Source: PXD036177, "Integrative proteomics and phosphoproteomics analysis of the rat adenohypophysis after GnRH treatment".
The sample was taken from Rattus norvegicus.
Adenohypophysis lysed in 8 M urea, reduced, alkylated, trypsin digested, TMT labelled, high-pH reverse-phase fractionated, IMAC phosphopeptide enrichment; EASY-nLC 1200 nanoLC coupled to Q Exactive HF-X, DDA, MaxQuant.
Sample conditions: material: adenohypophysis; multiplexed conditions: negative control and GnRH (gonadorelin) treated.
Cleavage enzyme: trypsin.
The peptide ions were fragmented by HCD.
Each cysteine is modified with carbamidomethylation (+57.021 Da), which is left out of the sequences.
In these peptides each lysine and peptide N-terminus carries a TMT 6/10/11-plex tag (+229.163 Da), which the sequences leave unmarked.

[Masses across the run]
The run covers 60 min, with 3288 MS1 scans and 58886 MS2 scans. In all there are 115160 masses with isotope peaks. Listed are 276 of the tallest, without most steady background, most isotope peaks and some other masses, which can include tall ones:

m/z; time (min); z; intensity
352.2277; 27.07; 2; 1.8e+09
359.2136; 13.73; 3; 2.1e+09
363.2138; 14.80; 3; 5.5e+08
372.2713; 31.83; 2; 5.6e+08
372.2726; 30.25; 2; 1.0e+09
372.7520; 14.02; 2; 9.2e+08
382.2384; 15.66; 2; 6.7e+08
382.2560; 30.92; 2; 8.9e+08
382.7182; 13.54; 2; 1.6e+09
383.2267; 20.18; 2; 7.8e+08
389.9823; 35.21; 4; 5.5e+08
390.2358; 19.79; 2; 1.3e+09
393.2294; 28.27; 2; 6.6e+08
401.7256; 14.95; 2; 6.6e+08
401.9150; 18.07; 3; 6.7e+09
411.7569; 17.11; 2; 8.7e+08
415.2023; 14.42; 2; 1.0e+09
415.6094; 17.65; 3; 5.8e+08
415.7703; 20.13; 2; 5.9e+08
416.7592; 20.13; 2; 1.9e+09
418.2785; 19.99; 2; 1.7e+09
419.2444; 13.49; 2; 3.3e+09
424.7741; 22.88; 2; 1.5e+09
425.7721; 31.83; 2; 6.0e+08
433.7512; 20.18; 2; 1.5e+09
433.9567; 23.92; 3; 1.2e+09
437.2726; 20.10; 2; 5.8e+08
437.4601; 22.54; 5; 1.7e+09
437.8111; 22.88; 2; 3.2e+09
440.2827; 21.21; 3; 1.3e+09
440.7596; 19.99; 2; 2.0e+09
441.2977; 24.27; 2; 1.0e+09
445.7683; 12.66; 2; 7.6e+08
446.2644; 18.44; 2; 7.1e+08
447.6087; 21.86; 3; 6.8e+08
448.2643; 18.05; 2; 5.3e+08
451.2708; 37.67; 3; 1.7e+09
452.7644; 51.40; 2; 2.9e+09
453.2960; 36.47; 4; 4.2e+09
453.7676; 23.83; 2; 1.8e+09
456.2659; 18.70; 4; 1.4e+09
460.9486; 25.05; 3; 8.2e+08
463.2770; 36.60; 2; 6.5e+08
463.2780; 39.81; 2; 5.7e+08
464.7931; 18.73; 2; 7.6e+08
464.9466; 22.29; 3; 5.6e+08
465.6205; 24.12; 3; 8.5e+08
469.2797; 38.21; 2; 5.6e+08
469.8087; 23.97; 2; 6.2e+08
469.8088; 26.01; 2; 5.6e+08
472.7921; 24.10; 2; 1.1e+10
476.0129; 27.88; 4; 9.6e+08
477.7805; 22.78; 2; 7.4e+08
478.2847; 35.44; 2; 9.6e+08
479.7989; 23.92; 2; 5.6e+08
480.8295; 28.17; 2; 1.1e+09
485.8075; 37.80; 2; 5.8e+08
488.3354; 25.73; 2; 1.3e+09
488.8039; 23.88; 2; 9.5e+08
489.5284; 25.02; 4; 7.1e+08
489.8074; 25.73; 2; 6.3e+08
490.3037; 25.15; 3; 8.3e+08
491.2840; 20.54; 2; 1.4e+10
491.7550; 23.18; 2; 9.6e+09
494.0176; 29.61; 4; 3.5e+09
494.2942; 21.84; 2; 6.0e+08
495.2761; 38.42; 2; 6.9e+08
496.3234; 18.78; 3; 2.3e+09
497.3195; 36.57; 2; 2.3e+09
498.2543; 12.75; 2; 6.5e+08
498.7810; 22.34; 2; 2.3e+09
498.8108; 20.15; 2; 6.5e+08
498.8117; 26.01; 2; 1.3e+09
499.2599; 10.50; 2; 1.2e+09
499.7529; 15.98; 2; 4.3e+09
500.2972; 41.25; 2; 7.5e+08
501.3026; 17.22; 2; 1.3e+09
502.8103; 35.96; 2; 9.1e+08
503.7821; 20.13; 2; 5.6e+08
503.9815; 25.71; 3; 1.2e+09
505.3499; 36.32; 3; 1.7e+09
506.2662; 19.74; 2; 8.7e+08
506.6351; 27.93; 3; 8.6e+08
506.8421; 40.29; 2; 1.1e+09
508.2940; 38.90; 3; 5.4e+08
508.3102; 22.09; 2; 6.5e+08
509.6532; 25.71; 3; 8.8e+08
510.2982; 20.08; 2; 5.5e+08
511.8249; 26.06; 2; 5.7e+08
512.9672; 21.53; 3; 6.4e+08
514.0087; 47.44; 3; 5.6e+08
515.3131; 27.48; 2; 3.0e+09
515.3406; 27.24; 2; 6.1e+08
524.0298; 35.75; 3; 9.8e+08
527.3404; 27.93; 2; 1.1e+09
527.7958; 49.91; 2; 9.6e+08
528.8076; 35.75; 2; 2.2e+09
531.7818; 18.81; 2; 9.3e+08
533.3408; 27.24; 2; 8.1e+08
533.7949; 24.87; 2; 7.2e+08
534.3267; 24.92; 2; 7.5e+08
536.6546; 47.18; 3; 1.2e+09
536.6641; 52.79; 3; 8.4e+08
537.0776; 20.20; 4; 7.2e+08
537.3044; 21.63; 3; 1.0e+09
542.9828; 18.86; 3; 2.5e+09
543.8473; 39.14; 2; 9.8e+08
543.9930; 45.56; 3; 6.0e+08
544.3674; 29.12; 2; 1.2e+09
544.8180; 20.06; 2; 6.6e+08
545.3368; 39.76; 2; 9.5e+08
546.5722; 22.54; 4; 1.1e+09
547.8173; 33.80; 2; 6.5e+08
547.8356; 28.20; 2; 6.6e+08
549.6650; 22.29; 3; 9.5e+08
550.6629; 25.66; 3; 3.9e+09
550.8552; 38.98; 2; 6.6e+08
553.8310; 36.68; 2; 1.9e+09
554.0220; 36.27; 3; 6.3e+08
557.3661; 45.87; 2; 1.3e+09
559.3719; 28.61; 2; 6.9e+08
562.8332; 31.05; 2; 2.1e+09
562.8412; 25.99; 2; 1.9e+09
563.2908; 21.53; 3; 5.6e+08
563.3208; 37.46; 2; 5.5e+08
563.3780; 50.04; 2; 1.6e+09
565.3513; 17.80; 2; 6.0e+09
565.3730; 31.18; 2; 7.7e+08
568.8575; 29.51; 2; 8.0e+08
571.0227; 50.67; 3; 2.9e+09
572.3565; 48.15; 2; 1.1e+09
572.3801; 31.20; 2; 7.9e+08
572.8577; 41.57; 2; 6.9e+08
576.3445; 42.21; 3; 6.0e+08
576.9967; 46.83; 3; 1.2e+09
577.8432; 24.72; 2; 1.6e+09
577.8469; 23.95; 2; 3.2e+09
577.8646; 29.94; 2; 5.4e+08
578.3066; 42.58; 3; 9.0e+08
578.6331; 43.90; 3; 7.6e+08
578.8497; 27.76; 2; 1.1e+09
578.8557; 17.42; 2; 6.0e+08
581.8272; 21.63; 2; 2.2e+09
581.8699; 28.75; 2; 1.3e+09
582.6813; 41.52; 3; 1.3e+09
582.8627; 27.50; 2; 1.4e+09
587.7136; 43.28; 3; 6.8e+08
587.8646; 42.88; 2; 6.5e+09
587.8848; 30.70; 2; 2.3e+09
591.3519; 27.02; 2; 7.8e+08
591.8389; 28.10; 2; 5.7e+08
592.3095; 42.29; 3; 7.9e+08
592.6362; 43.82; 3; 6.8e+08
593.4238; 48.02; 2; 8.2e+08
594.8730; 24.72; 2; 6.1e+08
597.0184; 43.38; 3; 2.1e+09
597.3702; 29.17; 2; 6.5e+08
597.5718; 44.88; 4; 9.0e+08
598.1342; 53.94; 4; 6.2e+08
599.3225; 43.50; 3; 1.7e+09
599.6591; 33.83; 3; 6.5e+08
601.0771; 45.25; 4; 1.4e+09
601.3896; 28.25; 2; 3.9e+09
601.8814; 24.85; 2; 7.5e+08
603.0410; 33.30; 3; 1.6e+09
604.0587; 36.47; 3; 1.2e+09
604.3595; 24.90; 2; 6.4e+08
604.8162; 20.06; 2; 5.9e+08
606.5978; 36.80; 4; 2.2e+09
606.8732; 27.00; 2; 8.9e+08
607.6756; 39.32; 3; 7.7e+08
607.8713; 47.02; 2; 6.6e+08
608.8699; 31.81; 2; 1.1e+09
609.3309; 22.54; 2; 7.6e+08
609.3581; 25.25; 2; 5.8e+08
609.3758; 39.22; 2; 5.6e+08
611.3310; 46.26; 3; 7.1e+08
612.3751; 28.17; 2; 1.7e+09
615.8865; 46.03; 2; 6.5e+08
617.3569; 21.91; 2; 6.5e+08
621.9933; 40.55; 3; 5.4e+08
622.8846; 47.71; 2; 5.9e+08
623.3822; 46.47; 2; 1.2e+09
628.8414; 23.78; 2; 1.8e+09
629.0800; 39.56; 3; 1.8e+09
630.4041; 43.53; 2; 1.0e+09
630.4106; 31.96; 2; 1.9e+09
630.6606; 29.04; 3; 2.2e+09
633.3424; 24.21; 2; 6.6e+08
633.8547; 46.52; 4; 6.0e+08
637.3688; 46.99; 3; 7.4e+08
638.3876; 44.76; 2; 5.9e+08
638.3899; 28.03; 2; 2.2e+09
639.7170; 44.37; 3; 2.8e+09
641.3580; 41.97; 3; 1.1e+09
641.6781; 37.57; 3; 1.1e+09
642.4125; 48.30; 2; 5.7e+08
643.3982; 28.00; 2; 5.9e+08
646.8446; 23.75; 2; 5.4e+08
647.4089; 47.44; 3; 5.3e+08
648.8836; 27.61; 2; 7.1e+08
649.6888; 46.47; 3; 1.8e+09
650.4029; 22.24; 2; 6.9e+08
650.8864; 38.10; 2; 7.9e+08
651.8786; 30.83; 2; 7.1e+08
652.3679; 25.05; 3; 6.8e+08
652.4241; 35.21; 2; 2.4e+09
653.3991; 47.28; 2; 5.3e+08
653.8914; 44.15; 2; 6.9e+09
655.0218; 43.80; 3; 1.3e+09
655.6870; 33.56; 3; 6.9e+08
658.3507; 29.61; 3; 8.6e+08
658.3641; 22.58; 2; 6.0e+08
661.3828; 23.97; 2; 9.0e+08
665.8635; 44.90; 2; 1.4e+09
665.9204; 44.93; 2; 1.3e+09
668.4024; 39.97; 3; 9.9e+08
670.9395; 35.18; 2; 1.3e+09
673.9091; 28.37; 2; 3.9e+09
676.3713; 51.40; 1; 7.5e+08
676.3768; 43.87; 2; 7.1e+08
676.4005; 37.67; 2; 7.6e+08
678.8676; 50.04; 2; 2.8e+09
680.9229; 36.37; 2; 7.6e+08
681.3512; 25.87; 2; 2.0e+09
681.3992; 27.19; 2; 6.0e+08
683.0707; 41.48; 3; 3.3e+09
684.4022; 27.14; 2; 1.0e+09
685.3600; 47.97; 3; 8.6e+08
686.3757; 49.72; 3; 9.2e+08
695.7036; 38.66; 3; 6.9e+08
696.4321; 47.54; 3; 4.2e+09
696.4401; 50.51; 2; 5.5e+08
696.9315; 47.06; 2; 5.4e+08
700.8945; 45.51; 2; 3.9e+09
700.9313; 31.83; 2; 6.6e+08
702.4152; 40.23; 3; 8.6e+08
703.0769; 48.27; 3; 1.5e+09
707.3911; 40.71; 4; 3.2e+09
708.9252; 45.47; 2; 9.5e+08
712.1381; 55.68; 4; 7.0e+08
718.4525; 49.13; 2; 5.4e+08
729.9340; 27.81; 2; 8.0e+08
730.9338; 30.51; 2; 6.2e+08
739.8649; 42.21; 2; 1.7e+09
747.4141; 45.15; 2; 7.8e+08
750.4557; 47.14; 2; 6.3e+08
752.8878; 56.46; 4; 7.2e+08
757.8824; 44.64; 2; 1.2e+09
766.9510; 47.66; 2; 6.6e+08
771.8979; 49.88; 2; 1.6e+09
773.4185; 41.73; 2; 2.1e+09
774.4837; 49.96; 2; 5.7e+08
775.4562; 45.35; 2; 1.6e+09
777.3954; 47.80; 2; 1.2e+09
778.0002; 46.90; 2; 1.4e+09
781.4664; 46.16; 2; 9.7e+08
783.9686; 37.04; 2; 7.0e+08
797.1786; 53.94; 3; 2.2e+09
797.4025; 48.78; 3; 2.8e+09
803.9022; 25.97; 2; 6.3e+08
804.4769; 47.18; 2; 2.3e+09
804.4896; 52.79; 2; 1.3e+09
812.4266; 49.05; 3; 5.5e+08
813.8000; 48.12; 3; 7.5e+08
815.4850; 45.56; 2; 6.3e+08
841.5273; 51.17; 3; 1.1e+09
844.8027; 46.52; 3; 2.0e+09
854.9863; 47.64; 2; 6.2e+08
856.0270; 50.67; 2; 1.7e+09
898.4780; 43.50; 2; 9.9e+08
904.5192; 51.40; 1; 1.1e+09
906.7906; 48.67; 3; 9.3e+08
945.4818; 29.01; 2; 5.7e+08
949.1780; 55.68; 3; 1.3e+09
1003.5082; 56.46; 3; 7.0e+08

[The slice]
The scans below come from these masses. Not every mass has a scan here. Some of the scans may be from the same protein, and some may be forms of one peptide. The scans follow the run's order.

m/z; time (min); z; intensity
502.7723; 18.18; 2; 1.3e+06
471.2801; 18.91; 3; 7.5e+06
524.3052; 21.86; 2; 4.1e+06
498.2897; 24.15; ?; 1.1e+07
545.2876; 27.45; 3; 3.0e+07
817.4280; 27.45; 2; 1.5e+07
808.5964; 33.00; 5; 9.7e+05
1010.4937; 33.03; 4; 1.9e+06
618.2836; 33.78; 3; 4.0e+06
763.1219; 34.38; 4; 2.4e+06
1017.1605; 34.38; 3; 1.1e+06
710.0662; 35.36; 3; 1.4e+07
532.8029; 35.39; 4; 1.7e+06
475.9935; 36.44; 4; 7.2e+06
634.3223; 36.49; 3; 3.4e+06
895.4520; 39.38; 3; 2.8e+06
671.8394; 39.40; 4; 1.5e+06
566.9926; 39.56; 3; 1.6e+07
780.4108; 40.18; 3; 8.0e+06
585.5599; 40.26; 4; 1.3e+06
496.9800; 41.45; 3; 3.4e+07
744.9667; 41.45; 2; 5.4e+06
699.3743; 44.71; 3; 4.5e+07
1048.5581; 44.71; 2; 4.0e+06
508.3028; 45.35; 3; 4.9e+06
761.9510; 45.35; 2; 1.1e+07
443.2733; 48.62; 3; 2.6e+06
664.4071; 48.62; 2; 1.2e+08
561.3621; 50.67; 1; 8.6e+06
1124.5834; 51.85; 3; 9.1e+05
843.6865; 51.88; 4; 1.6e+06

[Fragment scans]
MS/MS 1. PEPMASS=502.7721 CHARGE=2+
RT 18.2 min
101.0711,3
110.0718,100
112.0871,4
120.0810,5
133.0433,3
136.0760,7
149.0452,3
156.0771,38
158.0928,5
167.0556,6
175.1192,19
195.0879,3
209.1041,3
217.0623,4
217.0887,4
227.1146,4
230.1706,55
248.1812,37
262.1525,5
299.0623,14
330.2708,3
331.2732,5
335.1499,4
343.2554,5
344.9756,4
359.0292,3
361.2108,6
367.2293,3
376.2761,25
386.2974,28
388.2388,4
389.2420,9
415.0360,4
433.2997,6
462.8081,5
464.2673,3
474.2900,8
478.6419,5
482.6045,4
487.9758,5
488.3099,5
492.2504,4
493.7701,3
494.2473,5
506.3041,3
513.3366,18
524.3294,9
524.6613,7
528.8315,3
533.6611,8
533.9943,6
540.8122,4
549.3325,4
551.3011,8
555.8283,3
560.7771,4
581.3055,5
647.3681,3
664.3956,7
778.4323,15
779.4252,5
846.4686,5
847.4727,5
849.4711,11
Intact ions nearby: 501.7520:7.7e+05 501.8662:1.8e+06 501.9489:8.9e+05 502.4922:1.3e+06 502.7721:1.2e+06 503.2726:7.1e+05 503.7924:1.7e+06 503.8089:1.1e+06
Putative IDs: {"YASINAH": "95%"}
Protein: Casein kinase I isoform alpha (Csnk1a1, P97633)
Peaks accounted for:
- 110.0718: H immonium
- 230.1706: tag ion
- 156.0771: y1
- 778.4323: b5
- 849.4711: b6
- 551.3011: b3
- 136.0760: Y immonium
- 664.3956: b4
- 227.1146: y2
- 209.1041: y2-H2O
- 464.2673: b2
- 493.7701: precursor-H2O^2

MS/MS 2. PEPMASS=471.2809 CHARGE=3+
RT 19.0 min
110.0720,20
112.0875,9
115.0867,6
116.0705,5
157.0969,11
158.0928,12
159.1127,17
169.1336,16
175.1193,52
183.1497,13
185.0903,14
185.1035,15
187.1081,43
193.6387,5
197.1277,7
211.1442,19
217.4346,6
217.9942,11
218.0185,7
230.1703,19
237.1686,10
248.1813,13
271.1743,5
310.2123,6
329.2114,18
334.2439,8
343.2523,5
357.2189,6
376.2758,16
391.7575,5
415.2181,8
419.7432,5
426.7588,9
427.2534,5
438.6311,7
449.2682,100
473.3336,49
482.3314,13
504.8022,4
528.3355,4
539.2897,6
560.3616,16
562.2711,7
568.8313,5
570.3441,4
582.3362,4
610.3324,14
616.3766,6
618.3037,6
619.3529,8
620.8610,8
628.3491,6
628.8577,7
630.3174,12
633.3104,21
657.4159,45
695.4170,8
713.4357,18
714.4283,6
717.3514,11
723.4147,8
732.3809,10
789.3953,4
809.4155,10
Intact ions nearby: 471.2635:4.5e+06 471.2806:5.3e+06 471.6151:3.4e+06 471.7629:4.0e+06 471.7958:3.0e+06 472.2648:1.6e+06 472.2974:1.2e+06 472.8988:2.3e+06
Putative IDs: {"RIPVSPEQTR": "99%"}
Protein: Actin related protein 8 (Actr8, A0ABK0LPE7)
Peaks accounted for:
- 175.1193: y1
- 230.1703: tag ion
- 482.3314: b2-NH3
- 630.3174: y5
- 158.0928: y1-NH3
- 717.3514: y6
- 112.0875: R-NH3 immonium
- 619.3529: b9^2
- 568.8313: b8^2
- 193.6387: b1^2
- 391.7575: b5^2
- 504.8022: b7^2

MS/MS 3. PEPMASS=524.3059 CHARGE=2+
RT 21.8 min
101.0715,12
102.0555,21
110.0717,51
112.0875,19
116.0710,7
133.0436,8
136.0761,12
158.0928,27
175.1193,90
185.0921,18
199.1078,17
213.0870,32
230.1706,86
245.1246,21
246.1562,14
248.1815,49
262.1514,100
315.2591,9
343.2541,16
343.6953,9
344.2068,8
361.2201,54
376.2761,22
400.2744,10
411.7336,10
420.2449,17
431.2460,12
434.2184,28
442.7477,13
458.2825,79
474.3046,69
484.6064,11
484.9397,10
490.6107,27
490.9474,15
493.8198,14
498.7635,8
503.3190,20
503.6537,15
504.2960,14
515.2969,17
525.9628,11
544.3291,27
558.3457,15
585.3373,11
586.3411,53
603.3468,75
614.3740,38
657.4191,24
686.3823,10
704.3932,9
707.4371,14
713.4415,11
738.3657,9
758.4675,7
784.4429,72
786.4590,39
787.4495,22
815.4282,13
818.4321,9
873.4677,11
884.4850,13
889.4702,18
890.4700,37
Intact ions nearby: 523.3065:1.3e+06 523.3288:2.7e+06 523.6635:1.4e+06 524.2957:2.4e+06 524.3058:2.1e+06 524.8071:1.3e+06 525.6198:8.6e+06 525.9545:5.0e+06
Putative IDs: {"NSLLESR": "98%"}
Protein: IQ motif and SEC7 domain-containing protein 3 (Iqsec3, Q76M68)
Peaks accounted for:
- 262.1514: y2
- 175.1193: y1
- 230.1706: tag ion
- 786.4590: b5
- 158.0928: y1-NH3
- 544.3291: b3
- 657.4191: b4
- 245.1246: y2-NH3
- 102.0555: E immonium
- 112.0875: R-NH3 immonium
- 515.2969: precursor-H2O^2
- 431.2460: b2
- 686.3823: y6-H2O
- 343.6953: y6-H2O^2
- 704.3932: y6
- 758.4675: a5
Apparently also in the isolation window: AVVDVCR/2 at m/z 524.30, with b2 400.2744, y3 434.2184, b4 614.3740, b5 713.4415, b6 873.4677

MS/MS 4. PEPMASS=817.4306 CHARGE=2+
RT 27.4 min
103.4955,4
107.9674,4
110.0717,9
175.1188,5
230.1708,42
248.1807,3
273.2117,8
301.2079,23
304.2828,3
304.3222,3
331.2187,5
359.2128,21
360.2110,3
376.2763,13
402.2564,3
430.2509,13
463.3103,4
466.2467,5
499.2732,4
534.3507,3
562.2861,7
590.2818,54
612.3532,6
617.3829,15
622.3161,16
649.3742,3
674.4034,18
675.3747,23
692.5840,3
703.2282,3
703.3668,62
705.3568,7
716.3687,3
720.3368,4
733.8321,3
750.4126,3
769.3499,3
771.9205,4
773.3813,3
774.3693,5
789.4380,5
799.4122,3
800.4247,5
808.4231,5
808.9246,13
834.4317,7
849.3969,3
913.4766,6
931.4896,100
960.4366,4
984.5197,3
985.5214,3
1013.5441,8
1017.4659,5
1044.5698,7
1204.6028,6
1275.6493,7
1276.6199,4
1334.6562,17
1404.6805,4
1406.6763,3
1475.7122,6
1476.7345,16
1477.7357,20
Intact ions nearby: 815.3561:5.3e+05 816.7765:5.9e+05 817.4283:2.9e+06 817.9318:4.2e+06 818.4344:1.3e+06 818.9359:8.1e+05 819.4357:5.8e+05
Putative IDs: {"EACIPCGPGSK": "99%"}
Protein: Similar to RIKEN cDNA 9330182L06 (Predicted), isoform CRA_a (Elapor2, A6K224)
Peaks accounted for:
- 931.4896: y7
- 703.3668: b4
- 590.2818: b3
- 230.1708: tag ion
- 675.3747: a4
- 359.2128: b1
- 674.4034: y5
- 617.3829: y4
- 430.2509: b2
- 376.2763: y1
- 1275.6493: y10
- 562.2861: a3
- 1044.5698: y8
- 834.4317: y6
- 913.4766: y7-H2O
- 1204.6028: y9
- 800.4247: b5
- 331.2187: a1
- 1017.4659: b7
- 466.2467: y7^2
- 808.4231: precursor-H2O^2
- 463.3103: y2
- 402.2564: a2

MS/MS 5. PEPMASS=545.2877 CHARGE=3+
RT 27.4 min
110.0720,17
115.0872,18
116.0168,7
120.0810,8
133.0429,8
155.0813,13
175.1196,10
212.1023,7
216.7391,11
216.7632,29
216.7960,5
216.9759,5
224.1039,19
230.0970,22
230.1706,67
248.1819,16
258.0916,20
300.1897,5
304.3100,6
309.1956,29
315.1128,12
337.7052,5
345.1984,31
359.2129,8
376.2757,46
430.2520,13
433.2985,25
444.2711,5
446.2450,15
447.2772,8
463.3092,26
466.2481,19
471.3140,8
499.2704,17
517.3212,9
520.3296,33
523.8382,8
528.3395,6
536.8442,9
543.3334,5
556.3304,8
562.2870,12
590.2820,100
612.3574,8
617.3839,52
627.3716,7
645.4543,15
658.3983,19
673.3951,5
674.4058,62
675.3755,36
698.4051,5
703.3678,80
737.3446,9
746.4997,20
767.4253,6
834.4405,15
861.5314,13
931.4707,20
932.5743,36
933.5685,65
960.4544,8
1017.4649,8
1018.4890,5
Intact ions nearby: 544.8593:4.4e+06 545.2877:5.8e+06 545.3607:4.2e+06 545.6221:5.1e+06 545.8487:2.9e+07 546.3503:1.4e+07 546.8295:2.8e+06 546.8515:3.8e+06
Same neutral mass as scan 4, at another charge and at about the same time. Shared peaks include scan 4's b4, b7, y1, y2, y4, y5, y6 and y7^2.
Putative IDs: {"EACIPCGPGSK": "99%"}
Protein: Similar to RIKEN cDNA 9330182L06 (Predicted), isoform CRA_a (Elapor2, A6K224)
Peaks accounted for:
- 590.2820: b3
- 703.3678: b4
- 230.1706: tag ion
- 674.4058: y5
- 617.3839: y4
- 376.2757: y1
- 675.3755: a4
- 520.3296: y3
- 309.1956: y4^2
- 463.3092: y2
- 230.0970: internal PC-CO
- 258.0916: internal PC
- 466.2481: y7^2
- 834.4405: y6
- 430.2520: b2
- 155.0813: internal GP
- 315.1128: internal PCG
- 562.2870: a3
- 133.0429: C(cam) immonium
- 960.4544: b6
- 1017.4649: b7
- 359.2129: b1
- 212.1023: internal GPG
- 300.1897: y4-H2O^2
- 337.7052: y5^2

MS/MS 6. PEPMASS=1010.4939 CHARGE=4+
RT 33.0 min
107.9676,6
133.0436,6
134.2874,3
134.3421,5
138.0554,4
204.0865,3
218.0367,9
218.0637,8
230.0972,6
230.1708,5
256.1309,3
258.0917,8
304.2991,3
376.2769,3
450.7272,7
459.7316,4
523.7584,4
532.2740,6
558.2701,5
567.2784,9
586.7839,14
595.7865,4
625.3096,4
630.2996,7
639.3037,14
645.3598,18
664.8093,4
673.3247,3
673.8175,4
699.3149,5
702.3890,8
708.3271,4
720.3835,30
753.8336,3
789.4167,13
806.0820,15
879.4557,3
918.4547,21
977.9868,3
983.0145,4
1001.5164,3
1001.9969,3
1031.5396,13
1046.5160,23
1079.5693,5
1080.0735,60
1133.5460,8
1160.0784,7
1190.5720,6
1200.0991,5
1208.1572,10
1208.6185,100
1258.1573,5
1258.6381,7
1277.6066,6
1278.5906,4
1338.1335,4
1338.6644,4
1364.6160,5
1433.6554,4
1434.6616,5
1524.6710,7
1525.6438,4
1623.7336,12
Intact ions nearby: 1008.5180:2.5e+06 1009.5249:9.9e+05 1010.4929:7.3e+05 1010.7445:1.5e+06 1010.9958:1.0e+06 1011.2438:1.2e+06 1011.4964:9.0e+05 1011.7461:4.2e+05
Putative IDs: {"ACALGSEQSGSSCVPCPPGHYIEKETNQCK": "99%"}
Protein: Similar to RIKEN cDNA 9330182L06 (Predicted), isoform CRA_a (Elapor2, A6K224)
Peaks accounted for:
- 1208.6185: y16^2
- 1080.0735: y14^2
- 720.3835: y14^3
- 1046.5160: b8
- 918.4547: b7
- 645.3598: b4
- 806.0820: y16^3
- 1031.5396: y13^2
- 789.4167: b6
- 1623.7336: b14
- 702.3890: b5
- 258.0917: internal PC
- 1133.5460: b9
- 1160.0784: y15^2
- 1524.6710: b13
- 1190.5720: b10
- 532.2740: b3
- 1277.6066: b11
- 133.0436: C(cam) immonium
- 230.0972: internal PC-CO
- 1258.1573: y17^2
- 1364.6160: b12
- 1200.0991: y16-NH3^2
- 230.1708: tag ion
- 983.0145: y12^2
- 376.2769: y1
- 879.4557: y5

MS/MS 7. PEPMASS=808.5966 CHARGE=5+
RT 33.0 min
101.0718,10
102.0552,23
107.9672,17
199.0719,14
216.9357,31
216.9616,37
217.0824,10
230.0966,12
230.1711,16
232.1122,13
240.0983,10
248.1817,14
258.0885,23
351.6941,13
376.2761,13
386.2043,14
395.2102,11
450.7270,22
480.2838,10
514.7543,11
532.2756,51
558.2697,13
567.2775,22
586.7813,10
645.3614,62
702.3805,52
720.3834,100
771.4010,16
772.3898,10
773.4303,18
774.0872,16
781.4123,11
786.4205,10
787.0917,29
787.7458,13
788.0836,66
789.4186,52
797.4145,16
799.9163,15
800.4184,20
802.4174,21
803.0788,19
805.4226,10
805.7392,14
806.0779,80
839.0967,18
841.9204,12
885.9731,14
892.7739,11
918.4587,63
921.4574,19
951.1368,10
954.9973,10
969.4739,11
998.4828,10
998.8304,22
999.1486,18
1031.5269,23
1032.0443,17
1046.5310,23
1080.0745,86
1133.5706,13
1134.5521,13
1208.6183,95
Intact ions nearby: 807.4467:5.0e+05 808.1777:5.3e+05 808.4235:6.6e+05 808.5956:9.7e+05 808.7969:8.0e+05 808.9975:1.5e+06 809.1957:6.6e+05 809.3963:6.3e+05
Same neutral mass as scan 6, in a different charge state and at about the same time. Recurring here: scan 6's b5, b6, b7, y1, y14^2, y14^3, y16^2 and y16^3.
Putative IDs: {"ACALGSEQSGSSCVPCPPGHYIEKETNQCK": "90%"}
Protein: Similar to RIKEN cDNA 9330182L06 (Predicted), isoform CRA_a (Elapor2, A6K224)
Peaks accounted for:
- 720.3834: y14^3
- 1208.6183: y16^2
- 1080.0745: y14^2
- 806.0779: y16^3
- 918.4587: b7
- 645.3614: b4
- 702.3805: b5
- 789.4186: b6
- 532.2756: b3
- 102.0552: E immonium
- 921.4574: y19^3
- 839.0967: y17^3
- 230.1711: tag ion
- 771.4010: b6-H2O
- 199.0719: internal SE-H2O
- 885.9731: y10^2
- 376.2761: y1
- 969.4739: y21^3
- 101.0718: Q immonium
- 998.4828: y22^3
- 217.0824: internal SE

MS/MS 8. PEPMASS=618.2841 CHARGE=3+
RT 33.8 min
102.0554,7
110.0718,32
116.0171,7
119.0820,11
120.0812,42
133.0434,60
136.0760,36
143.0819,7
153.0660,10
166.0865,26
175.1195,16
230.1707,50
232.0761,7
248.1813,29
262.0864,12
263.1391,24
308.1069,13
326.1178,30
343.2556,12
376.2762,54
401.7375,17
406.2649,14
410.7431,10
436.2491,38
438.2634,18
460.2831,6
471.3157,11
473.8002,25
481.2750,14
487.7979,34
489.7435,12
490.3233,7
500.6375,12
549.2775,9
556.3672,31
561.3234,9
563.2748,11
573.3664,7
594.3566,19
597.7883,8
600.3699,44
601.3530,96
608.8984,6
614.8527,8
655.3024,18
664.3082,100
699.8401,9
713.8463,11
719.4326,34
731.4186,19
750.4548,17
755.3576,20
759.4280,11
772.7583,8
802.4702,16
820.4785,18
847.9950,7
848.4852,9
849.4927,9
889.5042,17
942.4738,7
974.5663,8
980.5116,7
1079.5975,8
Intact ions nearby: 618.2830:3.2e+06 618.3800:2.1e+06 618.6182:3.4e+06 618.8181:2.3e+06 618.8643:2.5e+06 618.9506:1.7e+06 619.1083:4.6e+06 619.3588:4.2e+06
Putative IDs: {"NHIHSCFSDVTCF": "99%"}
Protein: Atlastin-3 (Atl3, Q0ZHH6)
Peaks accounted for:
- 664.3082: b9^2
- 133.0434: C(cam) immonium
- 230.1707: tag ion
- 120.0812: F immonium
- 110.0718: H immonium
- 326.1178: y2
- 166.0865: y1
- 755.3576: b11-H2O^2
- 594.3566: b3
- 731.4186: b4
- 655.3024: b9-H2O^2
- 481.2750: b2
- 308.1069: y2-H2O
- 489.7435: b6^2
- 713.8463: b10^2
- 563.2748: b7^2
- 597.7883: b8-H2O^2

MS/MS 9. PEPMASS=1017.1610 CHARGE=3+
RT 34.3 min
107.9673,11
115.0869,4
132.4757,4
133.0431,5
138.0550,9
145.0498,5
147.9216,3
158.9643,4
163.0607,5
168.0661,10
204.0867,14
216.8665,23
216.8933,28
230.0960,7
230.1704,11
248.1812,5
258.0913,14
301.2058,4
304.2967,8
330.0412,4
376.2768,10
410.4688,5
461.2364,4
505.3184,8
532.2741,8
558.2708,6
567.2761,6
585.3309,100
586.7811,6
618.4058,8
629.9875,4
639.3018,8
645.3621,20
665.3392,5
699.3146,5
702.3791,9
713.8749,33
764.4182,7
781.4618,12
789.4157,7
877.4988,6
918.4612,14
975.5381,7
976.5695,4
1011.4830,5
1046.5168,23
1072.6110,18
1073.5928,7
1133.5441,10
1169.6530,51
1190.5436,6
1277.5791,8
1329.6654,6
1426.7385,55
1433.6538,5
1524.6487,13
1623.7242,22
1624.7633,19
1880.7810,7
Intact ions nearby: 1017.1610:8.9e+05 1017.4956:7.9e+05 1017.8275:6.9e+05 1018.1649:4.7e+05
Compared with scan 6, the neutral mass is about 989.49 Da lighter. Recurring here: scan 6's b6, b7, b8, b9, b11, b13, b14 and y1. Moved by the same mass, divided by the ion's charge: that scan's y14^2 to 585.3309 (y8^2 here), y15^2 to 665.3392 (y9^2 here), y16^2 to 713.8749 (y10^2 here).
Putative IDs: {"ACALGSEQSGSSCVPCPPGHYIEK": "99%"}
Protein: Similar to RIKEN cDNA 9330182L06 (Predicted), isoform CRA_a (Elapor2, A6K224)
Peaks accounted for:
- 585.3309: y8^2
- 1426.7385: y10
- 1169.6530: y8
- 713.8749: y10^2
- 1046.5168: b8
- 1623.7242: b14
- 645.3621: b4
- 1072.6110: y7
- 918.4612: b7
- 258.0913: internal PC
- 1524.6487: b13
- 781.4618: y4
- 230.1704: tag ion
- 1133.5441: b9
- 376.2768: y1
- 702.3791: b5
- 1277.5791: b11
- 618.4058: y3
- 532.2741: b3
- 505.3184: y2
- 975.5381: y6
- 789.4157: b6
- 1880.7810: b16
- 230.0960: internal PC-CO
- 1190.5436: b10
- 1329.6654: y9
- 133.0431: C(cam) immonium
- 1011.4830: precursor-NH3^3
- 665.3392: y9^2
- 461.2364: b2
- 301.2058: b1

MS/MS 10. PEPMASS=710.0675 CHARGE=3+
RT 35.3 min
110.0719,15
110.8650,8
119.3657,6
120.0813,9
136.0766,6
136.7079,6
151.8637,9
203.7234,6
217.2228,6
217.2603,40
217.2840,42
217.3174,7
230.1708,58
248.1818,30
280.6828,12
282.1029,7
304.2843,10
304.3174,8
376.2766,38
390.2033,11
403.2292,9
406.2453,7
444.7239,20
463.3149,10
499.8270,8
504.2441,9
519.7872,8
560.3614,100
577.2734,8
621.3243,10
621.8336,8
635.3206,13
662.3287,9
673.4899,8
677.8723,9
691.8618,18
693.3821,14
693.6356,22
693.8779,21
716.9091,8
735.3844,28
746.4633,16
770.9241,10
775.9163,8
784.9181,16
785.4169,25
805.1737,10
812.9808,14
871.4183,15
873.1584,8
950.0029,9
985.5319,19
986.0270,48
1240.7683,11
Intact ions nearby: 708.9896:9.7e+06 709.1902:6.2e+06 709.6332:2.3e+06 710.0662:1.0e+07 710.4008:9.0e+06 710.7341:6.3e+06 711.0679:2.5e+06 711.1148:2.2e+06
Putative IDs: {"CNPMRPGAGVISVPSK": "99%"}
Protein: Similar to RIKEN cDNA 9330182L06 (Predicted), isoform CRA_a (Elapor2, A6K224)
Peaks accounted for:
- 560.3614: y3
- 230.1708: tag ion
- 376.2766: y1
- 735.3844: b12^2
- 785.4169: b13^2 isotope
- 444.7239: b5^2
- 691.8618: b11^2
- 784.9181: b13^2
- 746.4633: y5
- 871.4183: b5-NH3
- 812.9808: y14^2
- 635.3206: b10^2
- 280.6828: y3^2
- 1240.7683: y11
- 390.2033: b1
- 463.3149: y2
- 504.2441: b2
- 775.9163: b13-H2O^2
- 577.2734: b9-NH3^2

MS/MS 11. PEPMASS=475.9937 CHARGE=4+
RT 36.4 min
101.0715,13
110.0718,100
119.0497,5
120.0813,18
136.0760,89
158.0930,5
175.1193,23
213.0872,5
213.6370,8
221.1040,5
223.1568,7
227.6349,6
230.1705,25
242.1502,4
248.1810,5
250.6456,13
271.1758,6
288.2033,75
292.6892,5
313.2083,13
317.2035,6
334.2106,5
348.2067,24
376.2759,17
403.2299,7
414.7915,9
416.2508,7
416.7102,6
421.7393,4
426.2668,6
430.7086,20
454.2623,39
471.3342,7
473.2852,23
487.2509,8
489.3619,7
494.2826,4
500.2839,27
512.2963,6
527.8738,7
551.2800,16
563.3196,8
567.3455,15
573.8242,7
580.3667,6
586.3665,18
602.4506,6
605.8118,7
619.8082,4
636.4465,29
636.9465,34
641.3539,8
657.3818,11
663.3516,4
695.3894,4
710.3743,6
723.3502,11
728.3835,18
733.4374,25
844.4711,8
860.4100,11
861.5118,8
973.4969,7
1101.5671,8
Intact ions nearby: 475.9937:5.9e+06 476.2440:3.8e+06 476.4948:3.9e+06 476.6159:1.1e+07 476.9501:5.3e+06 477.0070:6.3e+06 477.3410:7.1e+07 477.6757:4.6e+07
Putative IDs: {"WFCHIQHYPDIR": "99%"}
Protein: Eukaryotic translation elongation factor 1 epsilon-1 (Eef1e1, A0A8I6AE61)
Peaks accounted for:
- 110.0718: H immonium
- 136.0760: Y immonium
- 288.2033: y2
- 500.2839: y4
- 230.1705: tag ion
- 175.1193: y1
- 430.7086: b4^2
- 120.0813: F immonium
- 551.2800: b6^2
- 250.6456: y4^2
- 101.0715: Q immonium
- 860.4100: b4
- 723.3502: b3
- 487.2509: b5^2
- 563.3196: b2
- 403.2299: y3
- 416.2508: b1
- 973.4969: b5
- 271.1758: y2-NH3
- 158.0930: y1-NH3
- 213.0872: internal PD
- 619.8082: b7^2
- 242.1502: internal IQ
- 663.3516: y5

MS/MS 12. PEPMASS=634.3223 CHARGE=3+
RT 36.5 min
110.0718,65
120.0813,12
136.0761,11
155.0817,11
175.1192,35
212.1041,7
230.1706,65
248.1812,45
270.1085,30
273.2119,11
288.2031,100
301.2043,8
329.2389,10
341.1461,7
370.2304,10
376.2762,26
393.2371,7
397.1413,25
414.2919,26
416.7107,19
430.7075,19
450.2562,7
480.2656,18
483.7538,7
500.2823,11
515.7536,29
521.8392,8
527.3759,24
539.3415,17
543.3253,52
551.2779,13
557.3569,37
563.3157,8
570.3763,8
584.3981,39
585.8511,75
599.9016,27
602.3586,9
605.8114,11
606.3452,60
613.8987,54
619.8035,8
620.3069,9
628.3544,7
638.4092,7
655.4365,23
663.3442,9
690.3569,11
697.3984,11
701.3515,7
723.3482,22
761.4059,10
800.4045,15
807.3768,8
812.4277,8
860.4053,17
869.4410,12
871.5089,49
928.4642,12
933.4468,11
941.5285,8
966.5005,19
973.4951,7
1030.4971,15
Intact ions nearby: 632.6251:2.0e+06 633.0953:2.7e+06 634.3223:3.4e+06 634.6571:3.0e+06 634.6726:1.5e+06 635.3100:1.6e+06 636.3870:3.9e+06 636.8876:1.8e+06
Same neutral mass as scan 11, in a different charge state and at about the same time. The peaks in common include that scan's b4^2, b5, b6^2, b7^2, y1, y2, y4 and y5.
Putative IDs: {"WFCHIQHYPDIR": "99%"}
Protein: Eukaryotic translation elongation factor 1 epsilon-1 (Eef1e1, A0A8I6AE61)
Peaks accounted for:
- 288.2031: y2
- 110.0718: H immonium
- 230.1706: tag ion
- 175.1192: y1
- 723.3482: b3
- 430.7075: b4^2
- 860.4053: b4
- 800.4045: y6
- 551.2779: b6^2
- 120.0813: F immonium
- 928.4642: y7
- 136.0761: Y immonium
- 500.2823: y4
- 663.3442: y5
- 620.3069: b7^2 isotope
- 619.8035: b7^2
- 807.3768: b10^2
- 563.3157: b2
- 973.4951: b5

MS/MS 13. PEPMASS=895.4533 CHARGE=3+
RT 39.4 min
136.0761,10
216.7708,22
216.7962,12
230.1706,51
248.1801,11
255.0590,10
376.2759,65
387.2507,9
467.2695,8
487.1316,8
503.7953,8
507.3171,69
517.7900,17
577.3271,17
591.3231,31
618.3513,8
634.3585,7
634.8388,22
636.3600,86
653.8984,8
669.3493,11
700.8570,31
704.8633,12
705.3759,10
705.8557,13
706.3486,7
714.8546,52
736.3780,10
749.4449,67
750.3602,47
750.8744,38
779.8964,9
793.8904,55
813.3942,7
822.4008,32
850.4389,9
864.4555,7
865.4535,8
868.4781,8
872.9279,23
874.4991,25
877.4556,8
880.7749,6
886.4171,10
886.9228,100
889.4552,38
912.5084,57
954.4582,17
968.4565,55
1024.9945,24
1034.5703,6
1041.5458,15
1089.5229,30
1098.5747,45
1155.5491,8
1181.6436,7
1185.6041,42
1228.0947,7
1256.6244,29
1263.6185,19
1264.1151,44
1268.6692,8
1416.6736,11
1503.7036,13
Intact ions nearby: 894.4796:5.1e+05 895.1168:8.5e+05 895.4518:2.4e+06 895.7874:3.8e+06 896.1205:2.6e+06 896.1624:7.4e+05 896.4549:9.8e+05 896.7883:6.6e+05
Putative IDs: {"GKECTFSCASGEYLEMK": "99%"}
Protein: Similar to RIKEN cDNA 9330182L06 (Predicted), isoform CRA_a (Elapor2, A6K224)
Peaks accounted for:
- 886.9228: b12^2
- 636.3600: y3
- 507.3171: y2
- 749.4449: y4
- 376.2759: y1
- 912.5084: y5
- 793.8904: b10^2
- 968.4565: b13^2
- 714.8546: b8^2
- 230.1706: tag ion
- 1098.5747: y7
- 1185.6041: y8
- 889.4552: precursor-H2O^3
- 822.4008: b11^2
- 591.3231: b6^2
- 1089.5229: b15^2
- 1024.9945: b14^2
- 634.8388: b7^2
- 517.7900: b5^2
- 1041.5458: y6
- 1503.7036: y11
- 705.8557: b8-H2O^2
- 1416.6736: y10
- 136.0761: Y immonium
- 387.2507: b3^2
- 467.2695: b4^2
- 1268.6692: b7
- 618.3513: y3-H2O
- 813.3942: b11-H2O^2
- 1181.6436: b6
- 706.3486: b8-NH3^2
- 1034.5703: b5

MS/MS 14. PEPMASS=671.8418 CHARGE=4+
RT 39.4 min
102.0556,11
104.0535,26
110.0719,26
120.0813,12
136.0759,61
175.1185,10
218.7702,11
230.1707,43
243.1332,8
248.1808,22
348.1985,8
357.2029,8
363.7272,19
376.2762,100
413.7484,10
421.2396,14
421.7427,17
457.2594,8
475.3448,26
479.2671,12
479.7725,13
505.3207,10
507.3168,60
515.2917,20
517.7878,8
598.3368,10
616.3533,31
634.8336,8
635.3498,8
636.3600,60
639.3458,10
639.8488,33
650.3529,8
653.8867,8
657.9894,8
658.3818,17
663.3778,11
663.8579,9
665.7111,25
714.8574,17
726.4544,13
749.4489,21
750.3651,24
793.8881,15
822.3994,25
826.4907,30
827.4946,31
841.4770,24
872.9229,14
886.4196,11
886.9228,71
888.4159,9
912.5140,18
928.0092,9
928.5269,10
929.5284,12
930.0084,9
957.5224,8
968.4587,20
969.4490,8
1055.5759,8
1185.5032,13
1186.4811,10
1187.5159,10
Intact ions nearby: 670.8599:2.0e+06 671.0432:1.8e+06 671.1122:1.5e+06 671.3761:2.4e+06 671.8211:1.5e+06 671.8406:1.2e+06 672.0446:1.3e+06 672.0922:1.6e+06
The same neutral mass as scan 13, at another charge and at about the same time. The peaks in common include scan 13's b11^2, b12^2, b13^2, y1, y2, y3, y4 and y5.
Putative IDs: {"GKECTFSCASGEYLEMK": "99%"}
Protein: Similar to RIKEN cDNA 9330182L06 (Predicted), isoform CRA_a (Elapor2, A6K224)
Peaks accounted for:
- 376.2762: y1
- 886.9228: b12^2
- 136.0759: Y immonium
- 507.3168: y2
- 636.3600: y3
- 230.1707: tag ion
- 104.0535: M immonium
- 822.3994: b11^2
- 750.3651: b9^2
- 749.4489: y4
- 968.4587: b13^2
- 912.5140: y5
- 714.8574: b8^2
- 793.8881: b10^2
- 120.0813: F immonium
- 102.0556: E immonium
- 634.8336: b7^2
- 517.7878: b5^2
- 243.1332: internal LE

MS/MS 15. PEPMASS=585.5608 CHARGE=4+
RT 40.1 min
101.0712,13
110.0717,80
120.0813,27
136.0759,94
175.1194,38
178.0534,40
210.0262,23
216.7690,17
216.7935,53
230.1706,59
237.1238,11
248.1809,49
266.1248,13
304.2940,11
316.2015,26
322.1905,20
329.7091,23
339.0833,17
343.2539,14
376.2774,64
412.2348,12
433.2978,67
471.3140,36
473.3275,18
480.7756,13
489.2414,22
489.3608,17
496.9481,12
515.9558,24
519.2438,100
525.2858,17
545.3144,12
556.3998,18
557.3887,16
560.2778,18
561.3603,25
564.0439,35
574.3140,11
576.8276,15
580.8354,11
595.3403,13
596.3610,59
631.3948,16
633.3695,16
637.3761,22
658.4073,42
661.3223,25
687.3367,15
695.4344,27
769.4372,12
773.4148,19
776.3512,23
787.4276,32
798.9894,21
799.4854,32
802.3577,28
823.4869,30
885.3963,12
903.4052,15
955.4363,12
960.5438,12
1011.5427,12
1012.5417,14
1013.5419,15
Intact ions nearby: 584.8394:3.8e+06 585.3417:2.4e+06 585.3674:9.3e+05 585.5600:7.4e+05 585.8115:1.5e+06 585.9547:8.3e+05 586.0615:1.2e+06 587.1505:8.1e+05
Putative IDs: {"ECPADTYLSIHQVYGK": "99%"}
Protein: Similar to RIKEN cDNA 9330182L06 (Predicted), isoform CRA_a (Elapor2, A6K224)
Peaks accounted for:
- 519.2438: b2
- 136.0759: Y immonium
- 110.0717: H immonium
- 433.2978: y2
- 376.2774: y1
- 230.1706: tag ion
- 596.3610: y3
- 823.4869: y5
- 802.3577: b5
- 695.4344: y4
- 661.3223: internal PADTYL
- 637.3761: y9^2
- 687.3367: b4
- 903.4052: b6
- 101.0712: Q immonium
- 480.7756: y6^2
- 769.4372: y11^2
- 885.3963: b6-H2O
- 960.5438: y6
- 580.8354: y8^2

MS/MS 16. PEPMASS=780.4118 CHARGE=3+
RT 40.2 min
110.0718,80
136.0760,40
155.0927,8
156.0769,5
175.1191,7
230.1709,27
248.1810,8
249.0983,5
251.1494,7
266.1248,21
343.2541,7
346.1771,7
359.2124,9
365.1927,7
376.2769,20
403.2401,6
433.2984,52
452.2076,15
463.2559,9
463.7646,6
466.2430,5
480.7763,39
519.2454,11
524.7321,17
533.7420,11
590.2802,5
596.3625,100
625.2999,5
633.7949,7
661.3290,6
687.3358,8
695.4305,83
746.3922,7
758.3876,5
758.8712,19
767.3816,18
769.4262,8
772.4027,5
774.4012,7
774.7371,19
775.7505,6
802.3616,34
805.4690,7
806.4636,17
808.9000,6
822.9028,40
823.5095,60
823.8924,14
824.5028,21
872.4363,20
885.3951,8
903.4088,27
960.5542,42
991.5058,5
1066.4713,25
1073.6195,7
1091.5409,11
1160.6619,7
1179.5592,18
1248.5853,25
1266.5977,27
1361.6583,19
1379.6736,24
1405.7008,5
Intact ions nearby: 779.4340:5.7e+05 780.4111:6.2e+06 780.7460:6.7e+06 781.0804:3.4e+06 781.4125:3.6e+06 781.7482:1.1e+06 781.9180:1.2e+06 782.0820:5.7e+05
The same neutral mass as scan 15, at another charge and at about the same time. Shared peaks include that scan's b6, y1, y2, y3, y4, y6, y6^2 and y11^2.
Putative IDs: {"ECPADTYLSIHQVYGK": "99%"}
Protein: Similar to RIKEN cDNA 9330182L06 (Predicted), isoform CRA_a (Elapor2, A6K224)
Peaks accounted for:
- 596.3625: y3
- 695.4305: y4
- 110.0718: H immonium
- 433.2984: y2
- 960.5542: y6
- 822.9028: b12^2
- 136.0760: Y immonium
- 480.7763: y6^2
- 802.3616: b5
- 1266.5977: b9
- 230.1709: tag ion
- 903.4088: b6
- 1066.4713: b7
- 1248.5853: b9-H2O
- 1379.6736: b10
- 266.1248: internal HQ
- 872.4363: b13^2
- 376.2769: y1
- 1361.6583: b10-H2O
- 758.8712: b11^2
- 774.7371: precursor-NH3^3
- 1179.5592: b8
- 806.4636: y5-NH3
- 519.2454: b2
- 359.2124: b1
- 769.4262: y11^2
- 687.3358: b4
- 885.3951: b6-H2O
- 251.1494: internal IH
- 774.4012: precursor-H2O^3
- 365.1927: internal HQV
- 1160.6619: y8
- 466.2430: internal SIHQ

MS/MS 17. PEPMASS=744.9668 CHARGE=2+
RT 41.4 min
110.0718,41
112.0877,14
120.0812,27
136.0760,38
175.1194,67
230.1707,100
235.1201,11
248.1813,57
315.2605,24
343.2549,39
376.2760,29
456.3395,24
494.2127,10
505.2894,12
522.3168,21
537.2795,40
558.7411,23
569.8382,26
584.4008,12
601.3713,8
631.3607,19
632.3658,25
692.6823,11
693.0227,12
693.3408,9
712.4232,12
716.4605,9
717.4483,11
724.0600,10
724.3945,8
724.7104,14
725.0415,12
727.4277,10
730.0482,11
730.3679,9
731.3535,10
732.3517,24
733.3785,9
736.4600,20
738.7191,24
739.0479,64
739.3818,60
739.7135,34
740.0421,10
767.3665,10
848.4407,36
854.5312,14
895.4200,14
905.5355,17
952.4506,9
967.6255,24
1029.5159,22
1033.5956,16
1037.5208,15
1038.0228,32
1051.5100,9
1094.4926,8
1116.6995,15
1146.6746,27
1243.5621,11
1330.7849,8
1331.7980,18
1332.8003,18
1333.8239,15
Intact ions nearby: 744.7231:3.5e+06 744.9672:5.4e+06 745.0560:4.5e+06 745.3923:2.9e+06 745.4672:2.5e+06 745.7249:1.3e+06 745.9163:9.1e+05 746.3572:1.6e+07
Putative IDs: {"ILQGGVGIPHIR": "99%"}
Protein: Casein kinase I isoform alpha (Csnk1a1, P97633)
Peaks accounted for:
- 230.1707: tag ion
- 175.1194: y1
- 110.0718: H immonium
- 343.2549: b1
- 1146.6746: y11
- 456.3395: b2
- 315.2605: a1
- 967.6255: b8
- 522.3168: y4
- 736.4600: precursor-NH3^2
- 905.5355: y9
- 1033.5956: y10
- 112.0877: R-NH3 immonium
- 854.5312: b7
- 505.2894: y4-NH3
- 584.4008: b3
- 601.3713: b10^2

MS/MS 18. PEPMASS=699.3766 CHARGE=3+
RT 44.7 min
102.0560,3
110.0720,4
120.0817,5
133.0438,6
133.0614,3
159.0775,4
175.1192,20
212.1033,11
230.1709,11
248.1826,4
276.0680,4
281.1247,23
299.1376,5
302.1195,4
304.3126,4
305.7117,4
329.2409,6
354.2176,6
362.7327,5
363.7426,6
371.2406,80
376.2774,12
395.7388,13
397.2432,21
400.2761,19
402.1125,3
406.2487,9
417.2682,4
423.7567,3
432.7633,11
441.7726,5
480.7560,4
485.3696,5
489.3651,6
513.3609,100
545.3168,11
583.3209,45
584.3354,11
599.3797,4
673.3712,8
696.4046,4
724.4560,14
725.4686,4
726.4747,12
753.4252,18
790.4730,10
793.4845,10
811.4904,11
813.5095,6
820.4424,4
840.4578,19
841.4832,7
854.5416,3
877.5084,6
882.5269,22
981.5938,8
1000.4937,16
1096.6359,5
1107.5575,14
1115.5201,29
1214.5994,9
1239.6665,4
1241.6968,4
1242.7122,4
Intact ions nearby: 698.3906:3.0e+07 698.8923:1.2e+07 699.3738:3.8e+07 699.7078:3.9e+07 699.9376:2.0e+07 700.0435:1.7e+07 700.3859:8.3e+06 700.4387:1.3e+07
Putative IDs: {"VAIPNSAVDCSGLPDPVR": "99%"}
Protein: Similar to RIKEN cDNA 9330182L06 (Predicted), isoform CRA_a (Elapor2, A6K224)
Peaks accounted for:
- 513.3609: b3
- 371.2406: y3
- 583.3209: y5
- 1115.5201: y10
- 281.1247: internal PNS-H2O
- 882.5269: b7
- 175.1192: y1
- 840.4578: y8
- 400.2761: b2
- 753.4252: y7
- 1000.4937: y9
- 724.4560: b5
- 212.1033: internal PN
- 811.4904: b6
- 230.1709: tag ion
- 793.4845: b6-H2O
- 981.5938: b8
- 133.0438: C(cam) immonium
- 329.2409: b1
- 354.2176: y3-NH3
- 299.1376: internal PNS
- 485.3696: a3
- 159.0775: internal SA
- 276.0680: internal DC
- 696.4046: y6

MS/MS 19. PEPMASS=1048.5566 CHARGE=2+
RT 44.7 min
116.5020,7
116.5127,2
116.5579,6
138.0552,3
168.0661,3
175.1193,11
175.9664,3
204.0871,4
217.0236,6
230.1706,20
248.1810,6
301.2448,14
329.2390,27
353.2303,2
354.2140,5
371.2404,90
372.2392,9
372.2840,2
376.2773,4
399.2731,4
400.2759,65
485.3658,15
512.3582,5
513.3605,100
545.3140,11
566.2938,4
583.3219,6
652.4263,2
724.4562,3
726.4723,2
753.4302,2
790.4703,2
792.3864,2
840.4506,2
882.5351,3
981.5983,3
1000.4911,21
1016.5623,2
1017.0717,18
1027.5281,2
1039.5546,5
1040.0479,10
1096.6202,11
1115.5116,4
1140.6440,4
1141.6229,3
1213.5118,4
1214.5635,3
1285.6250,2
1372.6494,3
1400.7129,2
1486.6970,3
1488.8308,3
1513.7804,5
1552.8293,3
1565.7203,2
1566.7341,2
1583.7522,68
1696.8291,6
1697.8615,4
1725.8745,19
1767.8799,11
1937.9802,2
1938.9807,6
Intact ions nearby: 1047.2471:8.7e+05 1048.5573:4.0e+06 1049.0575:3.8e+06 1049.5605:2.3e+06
Same neutral mass as scan 18, at another charge and at about the same time. Recurring here: that scan's b8, y1, y3, y5, y7, y8, y9 and y10.
Putative IDs: {"VAIPNSAVDCSGLPDPVR": "99%"}
Protein: Similar to RIKEN cDNA 9330182L06 (Predicted), isoform CRA_a (Elapor2, A6K224)
Peaks accounted for:
- 513.3605: b3
- 371.2404: y3
- 1583.7522: y15
- 400.2759: b2
- 329.2390: b1
- 1000.4911: y9
- 230.1706: tag ion
- 1725.8745: b15
- 485.3658: a3
- 301.2448: a1
- 1767.8799: y17
- 1096.6202: b9
- 175.1193: y1
- 1040.0479: precursor-NH3^2
- 583.3219: y5
- 1696.8291: y16
- 1513.7804: b13
- 354.2140: y3-NH3
- 1039.5546: precursor-H2O^2
- 566.2938: y5-NH3
- 1115.5116: y10
- 981.5983: b8
- 1486.6970: y14
- 882.5351: b7
- 1372.6494: y13
- 724.4562: b5
- 792.3864: y15^2
- 1566.7341: y15-NH3
- 372.2840: a2
- 840.4506: y8
- 753.4302: y7
- 1400.7129: b12
- 353.2303: y3-H2O
- 1285.6250: y12
- 1565.7203: y15-H2O

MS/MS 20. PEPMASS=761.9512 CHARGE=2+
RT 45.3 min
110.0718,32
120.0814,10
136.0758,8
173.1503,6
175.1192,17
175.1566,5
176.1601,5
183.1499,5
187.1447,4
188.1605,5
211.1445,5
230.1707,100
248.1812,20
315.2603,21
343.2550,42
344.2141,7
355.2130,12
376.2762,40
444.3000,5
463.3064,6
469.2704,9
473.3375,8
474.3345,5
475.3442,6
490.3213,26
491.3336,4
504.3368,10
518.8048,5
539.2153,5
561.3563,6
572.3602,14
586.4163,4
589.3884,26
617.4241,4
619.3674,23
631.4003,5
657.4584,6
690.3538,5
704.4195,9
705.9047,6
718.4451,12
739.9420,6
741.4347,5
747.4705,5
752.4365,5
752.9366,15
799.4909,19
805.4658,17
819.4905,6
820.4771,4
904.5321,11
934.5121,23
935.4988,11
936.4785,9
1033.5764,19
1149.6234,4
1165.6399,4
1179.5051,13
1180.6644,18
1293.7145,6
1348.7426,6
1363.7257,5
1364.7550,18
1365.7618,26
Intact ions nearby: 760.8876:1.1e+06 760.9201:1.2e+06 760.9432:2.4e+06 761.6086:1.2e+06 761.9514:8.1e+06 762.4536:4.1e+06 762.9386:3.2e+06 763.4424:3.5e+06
Putative IDs: {"LFEVTDVNK": "99%"}
Protein: IQ motif and SEC7 domain-containing protein 3 (Iqsec3, Q76M68)
Peaks accounted for:
- 230.1707: tag ion
- 343.2550: b1
- 376.2762: y1
- 589.3884: y3
- 490.3213: b2
- 619.3674: b3
- 934.5121: b6
- 315.2603: a1
- 1033.5764: b7
- 805.4658: y5
- 752.9366: precursor-H2O^2
- 572.3602: y3-NH3
- 718.4451: b4
- 904.5321: y6
- 120.0814: F immonium
- 704.4195: y4
- 819.4905: b5

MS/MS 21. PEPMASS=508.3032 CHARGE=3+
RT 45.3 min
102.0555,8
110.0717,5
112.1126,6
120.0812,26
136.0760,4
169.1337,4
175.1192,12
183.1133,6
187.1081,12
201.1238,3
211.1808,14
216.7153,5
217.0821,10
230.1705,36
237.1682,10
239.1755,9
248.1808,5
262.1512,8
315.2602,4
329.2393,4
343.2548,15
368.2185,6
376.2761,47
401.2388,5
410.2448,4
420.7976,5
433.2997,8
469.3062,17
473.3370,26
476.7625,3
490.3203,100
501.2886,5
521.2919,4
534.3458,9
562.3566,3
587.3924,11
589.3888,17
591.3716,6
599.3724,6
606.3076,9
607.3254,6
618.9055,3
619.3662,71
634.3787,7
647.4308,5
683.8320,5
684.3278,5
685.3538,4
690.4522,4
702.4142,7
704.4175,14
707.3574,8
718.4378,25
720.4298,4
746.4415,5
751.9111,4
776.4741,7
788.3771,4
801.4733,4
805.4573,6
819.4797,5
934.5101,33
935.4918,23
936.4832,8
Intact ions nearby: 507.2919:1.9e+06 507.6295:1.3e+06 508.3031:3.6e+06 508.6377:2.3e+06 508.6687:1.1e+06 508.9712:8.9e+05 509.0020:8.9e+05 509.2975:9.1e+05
Same neutral mass as scan 20, in a different charge state and at about the same time. The peaks in common include scan 20's b3, b4, b5, b6, y1, y3, y4 and y5.
Putative IDs: {"LFEVTDVNK": "99%"}
Protein: IQ motif and SEC7 domain-containing protein 3 (Iqsec3, Q76M68)
Peaks accounted for:
- 490.3203: b2
- 619.3662: b3
- 376.2761: y1
- 230.1705: tag ion
- 934.5101: b6
- 120.0812: F immonium
- 718.4378: b4
- 589.3888: y3
- 343.2548: b1
- 704.4175: y4
- 217.0821: internal TD
- 102.0555: E immonium
- 591.3716: a3
- 183.1133: internal VT-H2O
- 805.4573: y5
- 819.4797: b5
- 315.2602: a1
- 801.4733: b5-H2O
- 201.1238: internal VT

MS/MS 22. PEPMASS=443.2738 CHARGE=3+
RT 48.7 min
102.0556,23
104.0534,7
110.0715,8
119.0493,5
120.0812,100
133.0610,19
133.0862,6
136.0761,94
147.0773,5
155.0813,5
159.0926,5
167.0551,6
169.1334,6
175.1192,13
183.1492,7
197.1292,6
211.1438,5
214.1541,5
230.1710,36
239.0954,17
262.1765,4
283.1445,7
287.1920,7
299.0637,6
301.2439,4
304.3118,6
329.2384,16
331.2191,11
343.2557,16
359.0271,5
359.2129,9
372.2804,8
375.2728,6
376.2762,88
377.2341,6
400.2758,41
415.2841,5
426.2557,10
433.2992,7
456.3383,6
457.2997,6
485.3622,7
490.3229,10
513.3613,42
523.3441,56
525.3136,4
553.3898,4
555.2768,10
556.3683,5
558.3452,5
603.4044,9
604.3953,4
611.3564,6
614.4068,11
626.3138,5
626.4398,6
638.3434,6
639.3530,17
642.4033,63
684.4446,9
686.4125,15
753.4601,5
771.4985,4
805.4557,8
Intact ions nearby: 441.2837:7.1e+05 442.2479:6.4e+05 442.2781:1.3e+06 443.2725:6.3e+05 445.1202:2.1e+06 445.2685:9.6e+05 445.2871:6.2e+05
Putative IDs: {"GLLEYFK": "98%"}
Protein: Atlastin-3 (Atl3, Q0ZHH6) (or a close relative)
Peaks accounted for:
- 120.0812: F immonium
- 136.0761: Y immonium
- 376.2762: y1
- 642.4033: b4
- 523.3441: y2
- 513.3613: b3
- 400.2758: b2
- 230.1710: tag ion
- 102.0556: E immonium
- 686.4125: y3
- 614.4068: a4
- 372.2804: a2
- 287.1920: b1
- 485.3622: a3
- 262.1765: y2^2

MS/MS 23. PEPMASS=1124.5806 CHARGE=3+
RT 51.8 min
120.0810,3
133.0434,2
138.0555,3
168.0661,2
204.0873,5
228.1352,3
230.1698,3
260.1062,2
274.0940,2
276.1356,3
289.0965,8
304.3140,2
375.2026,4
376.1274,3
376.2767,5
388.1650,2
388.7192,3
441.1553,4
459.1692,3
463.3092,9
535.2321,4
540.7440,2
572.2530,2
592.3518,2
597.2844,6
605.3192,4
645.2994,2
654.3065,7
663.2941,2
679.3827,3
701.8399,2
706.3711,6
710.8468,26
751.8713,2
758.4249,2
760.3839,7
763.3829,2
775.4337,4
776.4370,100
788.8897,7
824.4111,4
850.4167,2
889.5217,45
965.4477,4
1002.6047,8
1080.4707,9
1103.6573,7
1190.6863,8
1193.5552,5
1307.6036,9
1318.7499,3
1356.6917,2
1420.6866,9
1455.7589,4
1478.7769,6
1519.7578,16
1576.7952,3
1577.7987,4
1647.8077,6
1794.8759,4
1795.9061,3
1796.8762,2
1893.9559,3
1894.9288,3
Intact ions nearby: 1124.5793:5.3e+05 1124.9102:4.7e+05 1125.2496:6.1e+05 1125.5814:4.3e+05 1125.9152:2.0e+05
Putative IDs: {"EM(ox)VTGSDDLNLVGAFVCQSTIIPSESK": "99%"}
Protein: Similar to RIKEN cDNA 9330182L06 (Predicted), isoform CRA_a (Elapor2, A6K224)
Peaks accounted for:
- 776.4370: y5
- 889.5217: y6
- 1519.7578: b12
- 1080.4707: b8
- 1307.6036: b10
- 1420.6866: b11
- 463.3092: y2
- 1002.6047: y7
- 289.0965: internal CQ
- 1190.6863: y9
- 1103.6573: y8
- 1478.7769: y11
- 1647.8077: b14
- 706.3711: b4
- 1193.5552: b9
- 376.2767: y1
- 605.3192: b3
- 1577.7987: b13 isotope
- 965.4477: b7
- 535.2321: internal FVCQ
- 1455.7589: b12-CH4SO
- 375.2026: internal VGAF
- 1794.8759: b15
- 376.1274: internal CQS
- 228.1352: internal LN
- 679.3827: y4
- 1576.7952: b13
- 276.1356: internal GAF
- 1893.9559: b16
- 120.0810: F immonium
- 388.7192: y5^2
- 1318.7499: y10
- 230.1698: tag ion
- 388.1650: internal VCQ
- 850.4167: b6
- 758.4249: y5-H2O
- 592.3518: y3
- 260.1062: internal VC
- 763.3829: b5
- 133.0434: C(cam) immonium
- 1356.6917: b11-CH4SO

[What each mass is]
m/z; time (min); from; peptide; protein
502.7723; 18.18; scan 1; YASINAH; Csnk1a1
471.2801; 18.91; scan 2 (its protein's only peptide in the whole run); RIPVSPEQTR; Actr8 (rests on one peptide)
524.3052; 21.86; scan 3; NSLLESR; Iqsec3
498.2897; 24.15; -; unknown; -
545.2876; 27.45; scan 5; EACIPCGPGSK; Elapor2
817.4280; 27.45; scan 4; EACIPCGPGSK; Elapor2
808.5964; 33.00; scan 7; ACALGSEQSGSSCVPCPPGHYIEKETNQCK; Elapor2
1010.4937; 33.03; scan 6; ACALGSEQSGSSCVPCPPGHYIEKETNQCK; Elapor2
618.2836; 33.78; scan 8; NHIHSCFSDVTCF; Atl3
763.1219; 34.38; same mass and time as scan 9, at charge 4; ACALGSEQSGSSCVPCPPGHYIEK; Elapor2
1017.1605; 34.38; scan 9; ACALGSEQSGSSCVPCPPGHYIEK; Elapor2
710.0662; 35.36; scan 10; CNPMRPGAGVISVPSK; Elapor2
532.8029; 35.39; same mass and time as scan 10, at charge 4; CNPMRPGAGVISVPSK; Elapor2
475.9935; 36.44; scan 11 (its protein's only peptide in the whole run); WFCHIQHYPDIR; Eef1e1 (rests on one peptide)
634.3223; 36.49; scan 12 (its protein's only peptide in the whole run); WFCHIQHYPDIR; Eef1e1 (rests on one peptide)
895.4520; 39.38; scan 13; GKECTFSCASGEYLEMK; Elapor2
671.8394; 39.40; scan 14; GKECTFSCASGEYLEMK; Elapor2
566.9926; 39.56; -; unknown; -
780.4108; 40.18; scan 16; ECPADTYLSIHQVYGK; Elapor2
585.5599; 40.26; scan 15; ECPADTYLSIHQVYGK; Elapor2
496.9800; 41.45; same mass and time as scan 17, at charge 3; ILQGGVGIPHIR; Csnk1a1
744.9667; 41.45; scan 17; ILQGGVGIPHIR; Csnk1a1
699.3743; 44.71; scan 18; VAIPNSAVDCSGLPDPVR; Elapor2
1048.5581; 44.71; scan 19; VAIPNSAVDCSGLPDPVR; Elapor2
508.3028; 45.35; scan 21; LFEVTDVNK; Iqsec3
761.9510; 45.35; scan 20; LFEVTDVNK; Iqsec3
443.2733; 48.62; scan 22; GLLEYFK; Atl3 (or a close relative)
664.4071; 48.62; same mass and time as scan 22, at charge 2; GLLEYFK; Atl3 (or a close relative)
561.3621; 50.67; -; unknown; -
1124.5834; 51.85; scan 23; EM(ox)VTGSDDLNLVGAFVCQSTIIPSESK; Elapor2
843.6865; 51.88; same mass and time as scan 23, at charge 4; EM(ox)VTGSDDLNLVGAFVCQSTIIPSESK; Elapor2

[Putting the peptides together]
- Scans 1 and 17: 2 peptides of Casein kinase I isoform alpha (Csnk1a1, P97633). These scans cover residues 66-77 and 187-193 of its 325 residues.
- Scans 3, 20 and 21: 2 peptides of IQ motif and SEC7 domain-containing protein 3 (Iqsec3, Q76M68). These scans cover residues 336-342 and 878-886 of its 1194 residues.
- Scans 4, 5, 6, 7, 9, 10, 13, 14, 15, 16, 18, 19 and 23: 8 peptides of Similar to RIKEN cDNA 9330182L06 (Predicted), isoform CRA_a (Elapor2, A6K224). These scans cover residues 81-115, 605-661, 740-766 and 837-852 of its 1027 residues.
- Scans 8 and 22: 2 peptides of Atlastin-3 (Atl3, Q0ZHH6). These scans cover residues 251-263 and 321-327 of its 541 residues. 1 of the peptides could also come from a close relative.